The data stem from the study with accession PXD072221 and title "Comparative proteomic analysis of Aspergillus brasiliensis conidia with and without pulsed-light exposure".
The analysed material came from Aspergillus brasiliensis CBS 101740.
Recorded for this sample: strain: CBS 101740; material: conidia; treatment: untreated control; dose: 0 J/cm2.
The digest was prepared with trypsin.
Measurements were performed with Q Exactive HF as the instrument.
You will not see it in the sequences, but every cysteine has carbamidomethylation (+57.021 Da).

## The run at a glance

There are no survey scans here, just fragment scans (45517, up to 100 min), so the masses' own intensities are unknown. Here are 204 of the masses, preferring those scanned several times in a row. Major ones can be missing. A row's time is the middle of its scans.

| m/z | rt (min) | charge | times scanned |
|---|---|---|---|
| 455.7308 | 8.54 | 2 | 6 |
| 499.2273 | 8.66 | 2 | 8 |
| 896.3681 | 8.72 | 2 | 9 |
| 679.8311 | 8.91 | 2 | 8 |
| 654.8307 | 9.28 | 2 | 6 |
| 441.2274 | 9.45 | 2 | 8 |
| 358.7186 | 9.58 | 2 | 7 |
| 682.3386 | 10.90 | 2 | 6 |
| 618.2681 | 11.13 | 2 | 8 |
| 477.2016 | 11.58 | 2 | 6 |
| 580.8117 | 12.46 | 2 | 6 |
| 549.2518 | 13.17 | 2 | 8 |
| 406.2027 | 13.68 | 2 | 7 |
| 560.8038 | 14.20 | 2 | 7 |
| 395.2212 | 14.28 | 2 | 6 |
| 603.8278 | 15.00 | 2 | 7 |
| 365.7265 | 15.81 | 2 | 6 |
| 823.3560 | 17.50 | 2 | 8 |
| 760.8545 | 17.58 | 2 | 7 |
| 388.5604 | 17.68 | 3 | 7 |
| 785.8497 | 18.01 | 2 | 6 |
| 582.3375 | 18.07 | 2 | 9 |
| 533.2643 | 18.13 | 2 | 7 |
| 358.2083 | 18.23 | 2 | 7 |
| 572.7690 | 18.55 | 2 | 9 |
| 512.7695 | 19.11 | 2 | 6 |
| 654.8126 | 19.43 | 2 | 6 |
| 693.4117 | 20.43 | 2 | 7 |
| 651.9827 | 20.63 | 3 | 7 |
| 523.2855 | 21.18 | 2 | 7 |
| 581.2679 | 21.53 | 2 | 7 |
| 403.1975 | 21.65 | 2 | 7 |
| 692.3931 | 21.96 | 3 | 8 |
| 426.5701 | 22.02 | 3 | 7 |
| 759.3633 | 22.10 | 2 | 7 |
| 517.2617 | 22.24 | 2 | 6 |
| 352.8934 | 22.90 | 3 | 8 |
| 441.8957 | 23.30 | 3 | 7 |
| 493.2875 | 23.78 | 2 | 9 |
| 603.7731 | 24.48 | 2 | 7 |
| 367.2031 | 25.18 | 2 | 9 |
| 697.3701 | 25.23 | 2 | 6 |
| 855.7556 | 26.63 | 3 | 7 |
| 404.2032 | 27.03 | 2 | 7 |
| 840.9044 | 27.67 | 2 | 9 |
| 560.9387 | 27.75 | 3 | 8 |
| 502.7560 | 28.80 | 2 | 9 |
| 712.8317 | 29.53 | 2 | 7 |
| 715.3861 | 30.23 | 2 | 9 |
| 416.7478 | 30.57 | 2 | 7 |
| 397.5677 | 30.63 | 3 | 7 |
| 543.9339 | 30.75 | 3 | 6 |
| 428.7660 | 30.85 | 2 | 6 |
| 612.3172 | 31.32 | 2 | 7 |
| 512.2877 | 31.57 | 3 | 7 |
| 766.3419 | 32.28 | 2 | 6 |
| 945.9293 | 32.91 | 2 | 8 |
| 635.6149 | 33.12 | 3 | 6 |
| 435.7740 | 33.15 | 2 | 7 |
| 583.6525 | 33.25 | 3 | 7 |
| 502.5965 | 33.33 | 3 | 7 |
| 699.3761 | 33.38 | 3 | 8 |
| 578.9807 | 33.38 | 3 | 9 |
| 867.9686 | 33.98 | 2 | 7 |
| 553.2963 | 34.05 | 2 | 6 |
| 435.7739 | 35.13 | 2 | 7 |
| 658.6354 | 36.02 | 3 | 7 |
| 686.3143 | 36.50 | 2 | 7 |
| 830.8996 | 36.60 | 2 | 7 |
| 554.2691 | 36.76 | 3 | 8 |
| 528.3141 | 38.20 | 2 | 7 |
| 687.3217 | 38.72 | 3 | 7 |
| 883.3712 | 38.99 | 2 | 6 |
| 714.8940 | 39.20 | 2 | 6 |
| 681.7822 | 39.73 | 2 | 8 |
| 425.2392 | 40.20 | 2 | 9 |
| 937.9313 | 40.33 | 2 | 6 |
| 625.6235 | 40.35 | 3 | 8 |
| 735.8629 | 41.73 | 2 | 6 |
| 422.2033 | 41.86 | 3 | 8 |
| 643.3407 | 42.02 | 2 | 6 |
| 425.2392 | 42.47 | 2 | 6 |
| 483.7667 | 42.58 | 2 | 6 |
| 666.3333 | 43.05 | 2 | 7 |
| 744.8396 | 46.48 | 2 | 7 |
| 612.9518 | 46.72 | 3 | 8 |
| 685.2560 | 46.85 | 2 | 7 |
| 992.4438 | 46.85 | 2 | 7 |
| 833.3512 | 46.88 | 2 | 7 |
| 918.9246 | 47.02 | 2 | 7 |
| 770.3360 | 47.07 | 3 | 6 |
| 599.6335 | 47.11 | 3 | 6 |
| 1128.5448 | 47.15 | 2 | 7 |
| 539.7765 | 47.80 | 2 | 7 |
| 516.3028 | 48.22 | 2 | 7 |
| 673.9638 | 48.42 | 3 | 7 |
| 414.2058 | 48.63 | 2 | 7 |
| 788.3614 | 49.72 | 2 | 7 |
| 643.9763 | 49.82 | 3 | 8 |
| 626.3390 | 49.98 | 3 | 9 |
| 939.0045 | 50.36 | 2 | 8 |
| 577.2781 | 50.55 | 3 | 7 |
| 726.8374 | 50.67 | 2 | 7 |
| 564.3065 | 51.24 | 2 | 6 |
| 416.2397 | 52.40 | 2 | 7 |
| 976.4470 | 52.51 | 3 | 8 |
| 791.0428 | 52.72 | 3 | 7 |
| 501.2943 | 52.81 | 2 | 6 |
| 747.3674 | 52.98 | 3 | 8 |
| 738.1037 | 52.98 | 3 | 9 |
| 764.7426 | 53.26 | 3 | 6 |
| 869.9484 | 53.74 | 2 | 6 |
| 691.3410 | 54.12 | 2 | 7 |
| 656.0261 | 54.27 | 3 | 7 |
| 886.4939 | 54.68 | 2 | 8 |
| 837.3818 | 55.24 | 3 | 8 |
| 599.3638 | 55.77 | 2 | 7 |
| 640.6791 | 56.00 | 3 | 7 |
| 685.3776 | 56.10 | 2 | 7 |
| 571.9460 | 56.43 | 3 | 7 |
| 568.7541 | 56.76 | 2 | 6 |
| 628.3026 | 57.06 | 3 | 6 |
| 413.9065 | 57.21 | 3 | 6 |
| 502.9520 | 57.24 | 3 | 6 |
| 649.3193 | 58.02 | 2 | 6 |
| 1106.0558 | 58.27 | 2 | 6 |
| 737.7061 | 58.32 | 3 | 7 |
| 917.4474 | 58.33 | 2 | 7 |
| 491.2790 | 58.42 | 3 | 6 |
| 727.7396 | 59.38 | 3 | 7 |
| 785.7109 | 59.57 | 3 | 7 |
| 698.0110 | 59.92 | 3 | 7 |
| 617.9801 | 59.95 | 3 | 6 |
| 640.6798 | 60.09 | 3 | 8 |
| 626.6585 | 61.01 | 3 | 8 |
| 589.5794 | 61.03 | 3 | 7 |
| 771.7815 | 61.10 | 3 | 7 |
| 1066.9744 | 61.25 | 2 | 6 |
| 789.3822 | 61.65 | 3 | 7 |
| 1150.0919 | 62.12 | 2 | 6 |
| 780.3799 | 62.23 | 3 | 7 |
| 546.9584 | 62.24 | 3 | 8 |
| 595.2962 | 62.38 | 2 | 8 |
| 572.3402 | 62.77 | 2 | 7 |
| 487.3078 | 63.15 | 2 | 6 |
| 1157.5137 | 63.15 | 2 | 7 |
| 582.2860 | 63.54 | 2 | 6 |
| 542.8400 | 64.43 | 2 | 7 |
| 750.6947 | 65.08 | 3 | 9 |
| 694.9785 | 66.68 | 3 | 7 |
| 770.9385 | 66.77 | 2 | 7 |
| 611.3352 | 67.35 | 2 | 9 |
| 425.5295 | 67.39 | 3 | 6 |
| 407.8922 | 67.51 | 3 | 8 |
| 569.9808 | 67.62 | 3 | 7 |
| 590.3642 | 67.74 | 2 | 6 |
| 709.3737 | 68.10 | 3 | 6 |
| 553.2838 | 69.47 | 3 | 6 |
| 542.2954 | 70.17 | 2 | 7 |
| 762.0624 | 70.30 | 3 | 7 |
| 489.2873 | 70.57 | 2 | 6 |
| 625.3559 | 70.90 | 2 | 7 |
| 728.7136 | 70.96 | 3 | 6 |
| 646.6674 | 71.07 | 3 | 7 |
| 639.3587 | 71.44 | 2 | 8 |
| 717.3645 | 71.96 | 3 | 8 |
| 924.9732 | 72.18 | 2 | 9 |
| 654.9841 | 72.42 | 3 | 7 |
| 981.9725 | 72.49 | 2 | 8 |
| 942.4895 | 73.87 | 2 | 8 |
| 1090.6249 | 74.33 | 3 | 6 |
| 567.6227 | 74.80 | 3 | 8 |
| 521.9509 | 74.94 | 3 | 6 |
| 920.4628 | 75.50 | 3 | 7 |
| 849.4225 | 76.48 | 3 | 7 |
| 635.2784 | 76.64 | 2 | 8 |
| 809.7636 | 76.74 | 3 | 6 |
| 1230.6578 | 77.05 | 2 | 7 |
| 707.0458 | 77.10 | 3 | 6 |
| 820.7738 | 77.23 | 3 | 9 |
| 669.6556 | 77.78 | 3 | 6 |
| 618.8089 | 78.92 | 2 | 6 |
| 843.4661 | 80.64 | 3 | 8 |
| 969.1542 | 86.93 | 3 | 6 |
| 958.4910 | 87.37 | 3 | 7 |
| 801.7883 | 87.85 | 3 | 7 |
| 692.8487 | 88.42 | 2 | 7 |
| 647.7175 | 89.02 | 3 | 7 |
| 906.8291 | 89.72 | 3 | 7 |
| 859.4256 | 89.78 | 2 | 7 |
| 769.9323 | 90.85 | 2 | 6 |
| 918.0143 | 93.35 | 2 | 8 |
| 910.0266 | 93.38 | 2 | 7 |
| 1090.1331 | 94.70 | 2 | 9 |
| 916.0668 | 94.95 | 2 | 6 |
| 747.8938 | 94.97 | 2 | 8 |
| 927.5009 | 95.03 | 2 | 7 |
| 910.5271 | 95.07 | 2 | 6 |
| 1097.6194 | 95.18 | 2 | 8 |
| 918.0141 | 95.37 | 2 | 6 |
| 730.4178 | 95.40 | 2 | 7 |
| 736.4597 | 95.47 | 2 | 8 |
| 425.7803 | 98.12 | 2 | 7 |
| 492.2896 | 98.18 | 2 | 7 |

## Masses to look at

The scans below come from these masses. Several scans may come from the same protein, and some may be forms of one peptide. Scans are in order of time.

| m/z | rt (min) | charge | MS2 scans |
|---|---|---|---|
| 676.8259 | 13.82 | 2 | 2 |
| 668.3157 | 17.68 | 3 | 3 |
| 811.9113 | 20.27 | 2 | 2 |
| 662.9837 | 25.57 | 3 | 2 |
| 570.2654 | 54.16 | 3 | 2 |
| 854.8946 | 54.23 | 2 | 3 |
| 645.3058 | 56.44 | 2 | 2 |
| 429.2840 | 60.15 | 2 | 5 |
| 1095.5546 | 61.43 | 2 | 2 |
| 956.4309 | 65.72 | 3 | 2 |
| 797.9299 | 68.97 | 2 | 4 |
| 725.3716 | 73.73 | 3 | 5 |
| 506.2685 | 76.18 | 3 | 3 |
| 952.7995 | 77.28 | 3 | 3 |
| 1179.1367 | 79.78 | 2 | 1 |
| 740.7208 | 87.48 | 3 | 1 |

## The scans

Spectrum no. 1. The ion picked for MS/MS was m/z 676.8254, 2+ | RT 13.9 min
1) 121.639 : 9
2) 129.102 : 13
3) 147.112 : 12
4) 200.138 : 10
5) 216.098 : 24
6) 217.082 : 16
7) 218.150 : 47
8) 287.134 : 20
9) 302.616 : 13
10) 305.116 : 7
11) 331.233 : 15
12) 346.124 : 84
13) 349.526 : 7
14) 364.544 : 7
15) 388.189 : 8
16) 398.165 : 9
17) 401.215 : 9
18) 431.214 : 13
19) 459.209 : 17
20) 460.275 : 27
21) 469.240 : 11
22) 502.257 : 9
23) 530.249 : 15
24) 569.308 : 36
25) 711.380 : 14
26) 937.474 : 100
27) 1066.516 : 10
Peptide: TGGAEPEAAPAPER 0.90
Labelled peaks: 216.098 b3; 287.134 b4; 398.165 b5-H2O; 401.215 y3; 469.240 y9²⁺; 569.308 y5; 711.380 y7; 937.474 y9; 1066.516 y10

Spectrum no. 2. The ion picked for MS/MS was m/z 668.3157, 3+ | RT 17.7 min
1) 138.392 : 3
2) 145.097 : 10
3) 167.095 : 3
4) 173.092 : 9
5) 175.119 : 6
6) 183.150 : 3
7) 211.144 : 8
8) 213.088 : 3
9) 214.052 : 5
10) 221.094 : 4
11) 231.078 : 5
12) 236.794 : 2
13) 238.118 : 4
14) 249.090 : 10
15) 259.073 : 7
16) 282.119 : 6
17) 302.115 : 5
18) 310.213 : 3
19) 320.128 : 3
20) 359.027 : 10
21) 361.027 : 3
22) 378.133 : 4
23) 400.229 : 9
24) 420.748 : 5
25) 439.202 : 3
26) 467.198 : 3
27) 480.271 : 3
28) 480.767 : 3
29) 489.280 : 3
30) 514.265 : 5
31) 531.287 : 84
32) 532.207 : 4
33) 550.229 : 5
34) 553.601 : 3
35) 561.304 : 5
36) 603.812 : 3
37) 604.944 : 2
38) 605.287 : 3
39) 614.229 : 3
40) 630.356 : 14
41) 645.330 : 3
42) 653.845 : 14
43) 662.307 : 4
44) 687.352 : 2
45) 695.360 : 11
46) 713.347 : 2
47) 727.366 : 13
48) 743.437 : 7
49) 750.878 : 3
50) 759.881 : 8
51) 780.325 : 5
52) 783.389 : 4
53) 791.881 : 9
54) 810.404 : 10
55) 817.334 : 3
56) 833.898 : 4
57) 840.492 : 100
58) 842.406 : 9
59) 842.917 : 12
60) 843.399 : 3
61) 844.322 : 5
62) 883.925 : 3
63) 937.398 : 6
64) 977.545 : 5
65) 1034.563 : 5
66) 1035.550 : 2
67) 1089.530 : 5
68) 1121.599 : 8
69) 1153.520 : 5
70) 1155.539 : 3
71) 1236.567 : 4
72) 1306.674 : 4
Peptide: STMTEM[Oxidation]GQSGHPLVPGTTR 0.99
Labelled peaks: 175.119 y1; 183.150 PL-CO internal; 211.144 PL internal; 282.119 SGH internal; 302.115 b3-H2O; 310.213 PLV internal; 320.128 b3; 378.133 TEM[Oxidation] internal; 420.748 y8²⁺; 480.271 y9-H2O²⁺; 480.767 y9-NH3²⁺; 489.280 y9²⁺; 514.265 y5-NH3; 531.287 y5; 532.207 b5-H2O; 561.304 y11²⁺; 630.356 y6; 645.330 y13-NH3²⁺; 653.845 y13²⁺; 662.307 parent-H2O³⁺; 695.360 y14-CH4SO²⁺; 727.366 y14²⁺; 743.437 y7; 759.881 y15-CH4SO²⁺; 791.881 y15²⁺; 810.404 y16-CH4SO²⁺; 833.898 y16-NH3²⁺; 840.492 y8; 842.406 y16²⁺; 977.545 y9; 1034.563 y10; 1121.599 y11; 1306.674 y13

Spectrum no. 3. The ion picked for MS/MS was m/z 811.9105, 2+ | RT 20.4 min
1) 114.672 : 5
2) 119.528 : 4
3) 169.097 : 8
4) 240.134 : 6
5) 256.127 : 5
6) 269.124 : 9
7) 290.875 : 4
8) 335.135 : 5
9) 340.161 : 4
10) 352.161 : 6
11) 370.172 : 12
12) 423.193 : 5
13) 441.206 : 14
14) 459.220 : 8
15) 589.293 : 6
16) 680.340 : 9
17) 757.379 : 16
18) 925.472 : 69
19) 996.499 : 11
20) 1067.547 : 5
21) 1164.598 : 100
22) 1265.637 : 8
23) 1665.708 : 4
Peptide: AGASATPAAPAPAPSTER 0.90
Labelled peaks: 169.097 PA internal; 240.134 PAA internal; 256.127 APS internal; 269.124 b4-H2O; 340.161 b5-H2O; 441.206 b6-H2O; 459.220 b6; 589.293 y5; 680.340 b9-H2O; 757.379 y7; 925.472 y9; 996.499 y10; 1067.547 y11; 1164.598 y12; 1265.637 y13

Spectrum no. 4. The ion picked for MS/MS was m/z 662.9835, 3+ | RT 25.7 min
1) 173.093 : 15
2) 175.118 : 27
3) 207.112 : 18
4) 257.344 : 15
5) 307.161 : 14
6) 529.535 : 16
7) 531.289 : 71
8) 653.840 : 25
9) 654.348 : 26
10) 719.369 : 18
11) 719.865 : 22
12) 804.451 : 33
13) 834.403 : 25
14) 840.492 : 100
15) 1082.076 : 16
Relative to scan 2, this peptide measures about 16.00 Da lighter. Recurring here: scan 2's y1, y5, y8 and y13²⁺. Moved by the same mass, divided by the ion's charge: that scan's y14²⁺ to 719.369, y16²⁺ to 834.403.
Peptide: STMTEMGQSGHPLVPGTTR 0.90
Labelled peaks: 175.118 y1; 531.289 y5; 653.840 y13²⁺; 654.348 y13²⁺ M+1; 719.369 y14²⁺; 719.865 y14²⁺ M+1; 834.403 y16²⁺; 840.492 y8

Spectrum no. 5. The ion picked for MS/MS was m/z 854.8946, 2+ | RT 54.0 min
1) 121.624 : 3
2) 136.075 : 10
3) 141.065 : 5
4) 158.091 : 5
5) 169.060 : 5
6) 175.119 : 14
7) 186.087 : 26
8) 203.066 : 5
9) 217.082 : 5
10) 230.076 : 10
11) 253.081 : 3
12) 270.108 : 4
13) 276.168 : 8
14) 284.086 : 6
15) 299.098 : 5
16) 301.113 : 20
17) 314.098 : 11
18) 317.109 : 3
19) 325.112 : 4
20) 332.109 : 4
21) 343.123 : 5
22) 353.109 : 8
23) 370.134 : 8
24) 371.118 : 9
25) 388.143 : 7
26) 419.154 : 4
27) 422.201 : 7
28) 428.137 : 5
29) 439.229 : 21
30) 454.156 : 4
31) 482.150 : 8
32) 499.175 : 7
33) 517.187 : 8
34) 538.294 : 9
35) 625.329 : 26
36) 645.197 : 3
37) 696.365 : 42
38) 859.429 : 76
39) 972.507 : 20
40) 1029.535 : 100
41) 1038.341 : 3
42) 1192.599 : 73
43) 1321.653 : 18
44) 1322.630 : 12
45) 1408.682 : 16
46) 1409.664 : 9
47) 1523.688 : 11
Peptide: ANDSEYGLYASVYTR 0.99
Labelled peaks: 136.075 imm(Y); 158.091 a2; 169.060 b2-NH3; 175.119 y1; 186.087 b2; 203.066 DS internal; 217.082 SE internal; 230.076 ND internal; 276.168 y2; 284.086 b3-NH3; 299.098 NDS-H2O internal; 301.113 b3; 314.098 DSE-H2O internal; 317.109 NDS internal; 332.109 DSE internal; 370.134 b4-H2O; 371.118 b4-NH3; 388.143 b4; 422.201 y3-NH3; 439.229 y3; 499.175 b5-H2O; 517.187 b5; 538.294 y4; 625.329 y5; 696.365 y6; 859.429 y7; 972.507 y8; 1029.535 y9; 1192.599 y10; 1321.653 y11; 1408.682 y12; 1523.688 y13

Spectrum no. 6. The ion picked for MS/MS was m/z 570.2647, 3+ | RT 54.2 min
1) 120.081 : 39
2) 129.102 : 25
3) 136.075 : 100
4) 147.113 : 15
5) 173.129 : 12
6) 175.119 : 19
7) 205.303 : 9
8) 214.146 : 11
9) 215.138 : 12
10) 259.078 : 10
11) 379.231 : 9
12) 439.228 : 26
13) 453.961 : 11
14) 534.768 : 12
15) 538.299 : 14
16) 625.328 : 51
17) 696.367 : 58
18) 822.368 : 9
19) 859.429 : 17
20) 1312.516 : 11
The same neutral mass as scan 5, in a different charge state and at about the same time. The peaks in common include scan 5's y1, y3, y4, y5, y6 and y7.
Peptide: ANDSEYGLYASVYTR 0.90
Labelled peaks: 136.075 imm(Y); 175.119 y1; 439.228 y3; 538.299 y4; 625.328 y5; 696.367 y6; 859.429 y7

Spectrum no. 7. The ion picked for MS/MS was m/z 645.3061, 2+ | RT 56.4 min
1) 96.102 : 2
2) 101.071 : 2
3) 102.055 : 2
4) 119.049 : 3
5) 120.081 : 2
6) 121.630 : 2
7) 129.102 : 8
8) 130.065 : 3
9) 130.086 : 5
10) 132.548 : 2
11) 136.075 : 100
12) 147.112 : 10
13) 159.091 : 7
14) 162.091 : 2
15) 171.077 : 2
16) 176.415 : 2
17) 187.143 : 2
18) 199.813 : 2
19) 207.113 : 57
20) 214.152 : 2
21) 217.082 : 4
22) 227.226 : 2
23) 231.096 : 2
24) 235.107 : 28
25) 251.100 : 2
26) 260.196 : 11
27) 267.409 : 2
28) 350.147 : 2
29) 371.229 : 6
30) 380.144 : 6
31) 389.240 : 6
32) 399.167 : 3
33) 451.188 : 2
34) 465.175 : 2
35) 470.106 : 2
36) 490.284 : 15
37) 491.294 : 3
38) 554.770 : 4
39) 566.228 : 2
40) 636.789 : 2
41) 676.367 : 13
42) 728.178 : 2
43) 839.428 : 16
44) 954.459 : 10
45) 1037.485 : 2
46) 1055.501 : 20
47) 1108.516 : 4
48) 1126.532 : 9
Peptide: YATDYWTELK 0.99
Labelled peaks: 102.055 imm(E); 129.102 y1-H2O; 130.086 y1-NH3; 136.075 imm(Y); 147.112 y1; 159.091 imm(W); 207.113 a2; 217.082 TD internal; 231.096 TE internal; 235.107 b2; 260.196 y2; 350.147 YW internal; 371.229 y3-H2O; 380.144 TDY internal; 389.240 y3; 451.188 b4; 465.175 DYW internal; 490.284 y4; 554.770 y9-H2O²⁺; 636.789 parent-NH3²⁺; 676.367 y5; 839.428 y6; 954.459 y7; 1037.485 y8-H2O; 1055.501 y8; 1108.516 y9-H2O; 1126.532 y9

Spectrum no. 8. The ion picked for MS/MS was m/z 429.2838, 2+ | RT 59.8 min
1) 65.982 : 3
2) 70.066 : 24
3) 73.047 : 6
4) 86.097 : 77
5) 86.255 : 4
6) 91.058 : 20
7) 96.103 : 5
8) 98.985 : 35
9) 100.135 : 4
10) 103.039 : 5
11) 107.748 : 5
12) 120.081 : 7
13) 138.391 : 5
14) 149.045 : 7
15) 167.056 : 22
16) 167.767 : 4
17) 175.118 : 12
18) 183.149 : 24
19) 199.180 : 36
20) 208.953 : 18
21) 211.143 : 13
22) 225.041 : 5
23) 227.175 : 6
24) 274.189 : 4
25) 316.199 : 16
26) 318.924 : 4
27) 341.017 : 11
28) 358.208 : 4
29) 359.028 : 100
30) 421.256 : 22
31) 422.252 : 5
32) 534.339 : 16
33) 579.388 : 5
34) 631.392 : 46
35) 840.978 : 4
Peptide: IIPLFVR 0.99
Labelled peaks: 70.066 imm(P); 86.097 imm(L/I); 120.081 imm(F); 175.118 y1; 183.149 IP-CO internal; 199.180 a2; 211.143 IP internal; 227.175 b2; 274.189 y2; 316.199 y5²⁺; 421.256 y3; 534.339 y4; 631.392 y5

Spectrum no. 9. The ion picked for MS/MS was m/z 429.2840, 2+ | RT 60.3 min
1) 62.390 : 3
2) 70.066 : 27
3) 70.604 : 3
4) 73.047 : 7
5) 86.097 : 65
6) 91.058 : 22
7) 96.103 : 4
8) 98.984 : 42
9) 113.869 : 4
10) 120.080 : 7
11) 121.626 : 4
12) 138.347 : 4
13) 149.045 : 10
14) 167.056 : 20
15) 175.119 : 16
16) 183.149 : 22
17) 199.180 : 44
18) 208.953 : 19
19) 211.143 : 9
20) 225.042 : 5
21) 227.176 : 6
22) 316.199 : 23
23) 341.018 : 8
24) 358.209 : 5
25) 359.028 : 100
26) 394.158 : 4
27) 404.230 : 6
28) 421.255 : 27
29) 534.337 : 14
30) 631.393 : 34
Same precursor as scan 8. Shared peaks include that scan's b2, y1, y3, y4, y5 and y5²⁺.
Peptide: IIPLFVR 0.95
Labelled peaks: 70.066 imm(P); 86.097 imm(L/I); 120.080 imm(F); 175.119 y1; 183.149 IP-CO internal; 199.180 a2; 211.143 IP internal; 227.176 b2; 316.199 y5²⁺; 358.209 PLF internal; 404.230 y3-NH3; 421.255 y3; 534.337 y4; 631.393 y5

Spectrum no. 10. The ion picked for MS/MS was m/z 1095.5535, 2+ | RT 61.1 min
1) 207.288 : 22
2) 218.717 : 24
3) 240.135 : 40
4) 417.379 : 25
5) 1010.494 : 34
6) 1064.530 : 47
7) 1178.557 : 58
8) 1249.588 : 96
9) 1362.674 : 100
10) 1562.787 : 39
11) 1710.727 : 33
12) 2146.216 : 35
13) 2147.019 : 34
Peptide: AVPAAAM[Oxidation]SILANSGQICVASSR 0.90
Labelled peaks: 240.135 PAA internal; 1010.494 y20²⁺; 1178.557 y11; 1249.588 y12; 1362.674 y13; 1562.787 y15

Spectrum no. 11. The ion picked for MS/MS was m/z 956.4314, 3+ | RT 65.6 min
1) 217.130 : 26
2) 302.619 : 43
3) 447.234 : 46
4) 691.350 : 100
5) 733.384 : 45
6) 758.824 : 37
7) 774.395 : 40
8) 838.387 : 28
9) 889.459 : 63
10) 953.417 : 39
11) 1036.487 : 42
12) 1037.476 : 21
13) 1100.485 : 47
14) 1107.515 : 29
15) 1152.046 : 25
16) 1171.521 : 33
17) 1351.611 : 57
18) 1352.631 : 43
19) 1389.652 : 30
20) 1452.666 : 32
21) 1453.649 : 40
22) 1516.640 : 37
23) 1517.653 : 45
Peptide: KFEAGTVGVNCTSPTM[Oxidation]AFDM[Oxidation]PFGGWK 0.90
Labelled peaks: 447.234 y4; 691.350 y6; 733.384 b7; 758.824 y13²⁺; 774.395 y7-CH4SO; 838.387 y7; 889.459 b9; 953.417 y8; 1036.487 y9-CH4SO; 1100.485 y9; 1107.515 y10-CH4SO; 1171.521 y10; 1351.611 b13; 1516.640 y13; 1517.653 y13 M+1

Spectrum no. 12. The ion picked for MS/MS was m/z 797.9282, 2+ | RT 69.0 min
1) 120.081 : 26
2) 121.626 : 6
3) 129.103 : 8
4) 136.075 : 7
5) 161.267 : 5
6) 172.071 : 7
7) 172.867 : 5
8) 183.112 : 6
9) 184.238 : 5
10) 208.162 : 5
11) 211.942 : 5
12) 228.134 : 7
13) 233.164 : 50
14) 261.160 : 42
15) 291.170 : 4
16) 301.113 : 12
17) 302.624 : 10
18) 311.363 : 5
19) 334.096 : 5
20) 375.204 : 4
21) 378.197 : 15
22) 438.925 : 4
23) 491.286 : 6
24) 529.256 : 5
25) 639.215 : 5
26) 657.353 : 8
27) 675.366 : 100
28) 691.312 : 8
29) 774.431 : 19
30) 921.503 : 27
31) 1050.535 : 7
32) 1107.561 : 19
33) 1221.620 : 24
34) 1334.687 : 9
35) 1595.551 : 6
Peptide: LFINGEFVPSISGSK 0.99
Labelled peaks: 120.081 imm(F); 129.103 y1-H2O; 172.071 NG internal; 228.134 IN internal; 233.164 a2; 261.160 b2; 291.170 y3; 301.113 NGE internal; 375.204 FIN internal; 378.197 y4; 491.286 y5; 657.353 y7-H2O; 675.366 y7; 774.431 y8; 921.503 y9; 1050.535 y10; 1107.561 y11; 1221.620 y12; 1334.687 y13

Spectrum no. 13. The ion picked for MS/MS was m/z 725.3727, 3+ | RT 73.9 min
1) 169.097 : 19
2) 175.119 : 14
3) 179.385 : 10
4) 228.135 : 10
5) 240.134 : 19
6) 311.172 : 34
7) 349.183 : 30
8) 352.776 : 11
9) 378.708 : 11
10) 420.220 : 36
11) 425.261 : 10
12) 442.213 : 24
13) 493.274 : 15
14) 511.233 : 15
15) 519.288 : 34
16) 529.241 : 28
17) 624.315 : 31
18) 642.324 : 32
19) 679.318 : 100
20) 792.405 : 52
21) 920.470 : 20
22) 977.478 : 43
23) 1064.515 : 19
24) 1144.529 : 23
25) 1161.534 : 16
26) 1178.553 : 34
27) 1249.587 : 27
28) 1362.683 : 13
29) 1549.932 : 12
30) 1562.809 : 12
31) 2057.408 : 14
Relative to scan 10, this peptide measures about 16.00 Da lighter. Recurring here: that scan's y11, y12, y13 and y15.
Peptide: AVPAAAMSILANSGQICVASSR 0.99
Labelled peaks: 169.097 PA internal; 175.119 y1; 240.134 PAA internal; 311.172 PAAA internal; 349.183 y3; 420.220 y4; 442.213 PAAAM internal; 519.288 y5; 529.241 PAAAMS internal; 679.318 y6; 792.405 y7; 920.470 y8; 977.478 y9; 1064.515 y10; 1161.534 y11-NH3; 1178.553 y11; 1249.587 y12; 1362.683 y13; 1562.809 y15

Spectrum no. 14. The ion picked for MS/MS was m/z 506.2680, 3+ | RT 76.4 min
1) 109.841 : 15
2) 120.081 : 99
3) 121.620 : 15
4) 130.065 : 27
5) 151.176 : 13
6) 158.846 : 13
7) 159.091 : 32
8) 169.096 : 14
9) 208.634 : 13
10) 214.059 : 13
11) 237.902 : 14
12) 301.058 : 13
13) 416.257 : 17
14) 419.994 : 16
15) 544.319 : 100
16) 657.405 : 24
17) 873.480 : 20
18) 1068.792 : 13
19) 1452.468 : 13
Peptide: AAFPAWSELGALQR 0.90
Labelled peaks: 120.081 imm(F); 159.091 imm(W); 169.096 PA internal; 208.634 y3²⁺; 416.257 y3; 544.319 y5; 657.405 y6; 873.480 y8

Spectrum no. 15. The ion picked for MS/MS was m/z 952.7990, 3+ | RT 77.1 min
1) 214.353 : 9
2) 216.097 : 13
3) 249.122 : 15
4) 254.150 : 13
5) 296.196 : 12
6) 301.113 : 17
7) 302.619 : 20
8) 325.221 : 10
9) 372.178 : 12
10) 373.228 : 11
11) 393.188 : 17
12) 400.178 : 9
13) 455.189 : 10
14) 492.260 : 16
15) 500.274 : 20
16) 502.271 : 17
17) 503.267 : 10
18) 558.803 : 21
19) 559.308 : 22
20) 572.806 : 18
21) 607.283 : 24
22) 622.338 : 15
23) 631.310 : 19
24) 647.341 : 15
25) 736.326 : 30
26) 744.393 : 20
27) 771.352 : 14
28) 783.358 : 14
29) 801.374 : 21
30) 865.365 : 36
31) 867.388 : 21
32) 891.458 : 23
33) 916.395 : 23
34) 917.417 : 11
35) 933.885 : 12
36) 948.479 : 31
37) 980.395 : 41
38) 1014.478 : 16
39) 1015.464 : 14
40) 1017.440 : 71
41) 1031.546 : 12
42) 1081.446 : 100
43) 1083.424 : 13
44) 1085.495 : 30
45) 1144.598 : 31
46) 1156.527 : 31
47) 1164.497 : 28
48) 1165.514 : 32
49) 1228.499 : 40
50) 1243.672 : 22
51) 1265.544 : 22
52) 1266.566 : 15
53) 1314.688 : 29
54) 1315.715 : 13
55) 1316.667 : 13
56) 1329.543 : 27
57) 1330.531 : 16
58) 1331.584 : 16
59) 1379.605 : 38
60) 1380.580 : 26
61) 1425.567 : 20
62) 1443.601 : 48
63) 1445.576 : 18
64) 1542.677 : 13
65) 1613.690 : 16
Peptide: LMKEEIFGPVVAVNTFTDEEDVM[Oxidation]AR 0.99
Labelled peaks: 216.097 NT internal; 249.122 TF internal; 254.150 GPV internal; 296.196 PVV internal; 372.178 EEI internal; 373.228 b3; 393.188 y3; 492.260 y4; 502.271 b4; 572.806 b10²⁺; 607.283 y5; 622.338 b11²⁺; 631.310 b5; 736.326 y6; 744.393 b6; 801.374 y7-CH4SO; 865.365 y7; 891.458 b7; 916.395 y8-CH4SO; 948.479 b8; 980.395 y8; 1017.440 y9-CH4SO; 1081.446 y9; 1144.598 b10; 1228.499 y10; 1243.672 b11; 1314.688 b12; 1329.543 y11; 1379.605 y12-CH4SO; 1425.567 y12-H2O; 1443.601 y12; 1542.677 y13; 1613.690 y14
Further peaks fit a co-eluting peptide: ANDVELELVQTESNSAAAFNQSAEYR (3+, m/z 952.78): 301.113 b3; 400.178 b4; 771.352 b7; 867.388 y7; 1085.495 y9; 1156.527 y10

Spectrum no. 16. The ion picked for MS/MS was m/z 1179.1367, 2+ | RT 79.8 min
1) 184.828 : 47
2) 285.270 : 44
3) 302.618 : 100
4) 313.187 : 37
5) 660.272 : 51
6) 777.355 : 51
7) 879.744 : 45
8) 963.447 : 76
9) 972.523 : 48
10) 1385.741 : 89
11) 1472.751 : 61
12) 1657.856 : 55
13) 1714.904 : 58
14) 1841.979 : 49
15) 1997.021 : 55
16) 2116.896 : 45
Peptide: SVTLELGGKSPLVIWDDADLTK 0.90
Labelled peaks: 313.187 KSP internal; 777.355 y7; 963.447 y8; 972.523 b10; 1385.741 y12; 1472.751 y13; 1657.856 y15; 1714.904 y16; 1997.021 b19

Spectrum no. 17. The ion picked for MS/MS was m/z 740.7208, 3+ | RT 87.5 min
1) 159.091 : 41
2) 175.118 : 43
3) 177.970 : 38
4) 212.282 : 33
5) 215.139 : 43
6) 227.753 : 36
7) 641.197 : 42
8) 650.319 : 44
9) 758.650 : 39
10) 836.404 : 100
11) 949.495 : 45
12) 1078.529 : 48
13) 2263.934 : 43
Peptide: FQQLNVAVELELWQEAFR 0.90
Labelled peaks: 159.091 imm(W); 175.118 y1; 650.319 y5; 836.404 y6; 949.495 y7; 1078.529 y8

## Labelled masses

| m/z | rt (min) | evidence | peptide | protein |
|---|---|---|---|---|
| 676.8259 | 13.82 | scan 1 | TGGAEPEAAPAPER | TIF32 |
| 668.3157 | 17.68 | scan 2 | STMTEM[Oxidation]GQSGHPLVPGTTR | aldehyde dehydrogenase (NAD(+)) (A0A1L9U790) |
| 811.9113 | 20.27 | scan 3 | AGASATPAAPAPAPSTER | TIF32 |
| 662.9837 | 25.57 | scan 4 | STMTEMGQSGHPLVPGTTR | aldehyde dehydrogenase (NAD(+)) (A0A1L9U790) |
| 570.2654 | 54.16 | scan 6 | ANDSEYGLYASVYTR | aldehyde dehydrogenase (NAD(+)) (A0A1L9U790) |
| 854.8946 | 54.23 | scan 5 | ANDSEYGLYASVYTR | aldehyde dehydrogenase (NAD(+)) (A0A1L9U790) |
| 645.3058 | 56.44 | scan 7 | YATDYWTELK | aldehyde dehydrogenase (NAD(+)) (A0A1L9U790) |
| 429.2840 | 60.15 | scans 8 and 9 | IIPLFVR | aldehyde dehydrogenase (NAD(+)) (A0A1L9U790) |
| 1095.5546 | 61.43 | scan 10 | AVPAAAM[Oxidation]SILANSGQICVASSR | aldehyde dehydrogenase (NAD(+)) (A0A1L9U790) |
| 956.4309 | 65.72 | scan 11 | KFEAGTVGVNCTSPTM[Oxidation]AFDM[Oxidation]PFGGWK | aldehyde dehydrogenase (NAD(+)) (A0A1L9U790) |
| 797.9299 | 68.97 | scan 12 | LFINGEFVPSISGSK | aldehyde dehydrogenase (NAD(+)) (A0A1L9U790) |
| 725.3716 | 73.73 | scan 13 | AVPAAAMSILANSGQICVASSR | aldehyde dehydrogenase (NAD(+)) (A0A1L9U790) |
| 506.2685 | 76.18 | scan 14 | AAFPAWSELGALQR | aldehyde dehydrogenase (NAD(+)) (A0A1L9U790) |
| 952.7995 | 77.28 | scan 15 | LMKEEIFGPVVAVNTFTDEEDVM[Oxidation]AR | aldehyde dehydrogenase (NAD(+)) (A0A1L9U790) |
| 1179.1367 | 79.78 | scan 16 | SVTLELGGKSPLVIWDDADLTK | aldehyde dehydrogenase (NAD(+)) (A0A1L9U790) |
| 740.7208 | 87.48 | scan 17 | FQQLNVAVELELWQEAFR | TIF32 |

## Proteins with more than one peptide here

- Scans 1, 3 and 17: 3 peptides of Eukaryotic translation initiation factor 3 subunit A (TIF32, A0A1L9UTE8). These scans cover residues 245-262, 932-945 and 1013-1030 of its 1079 residues.
- Scans 2, 4, 5, 6, 7, 8, 9, 10, 11, 12, 13, 14, 15 and 16: 10 peptides of aldehyde dehydrogenase (NAD(+)) (ASPBRDRAFT_33923, A0A1L9U790). These scans cover residues 19-33, 65-78, 116-122, 256-299, 316-334, 388-427, 438-463 and 474-483 of its 489 residues.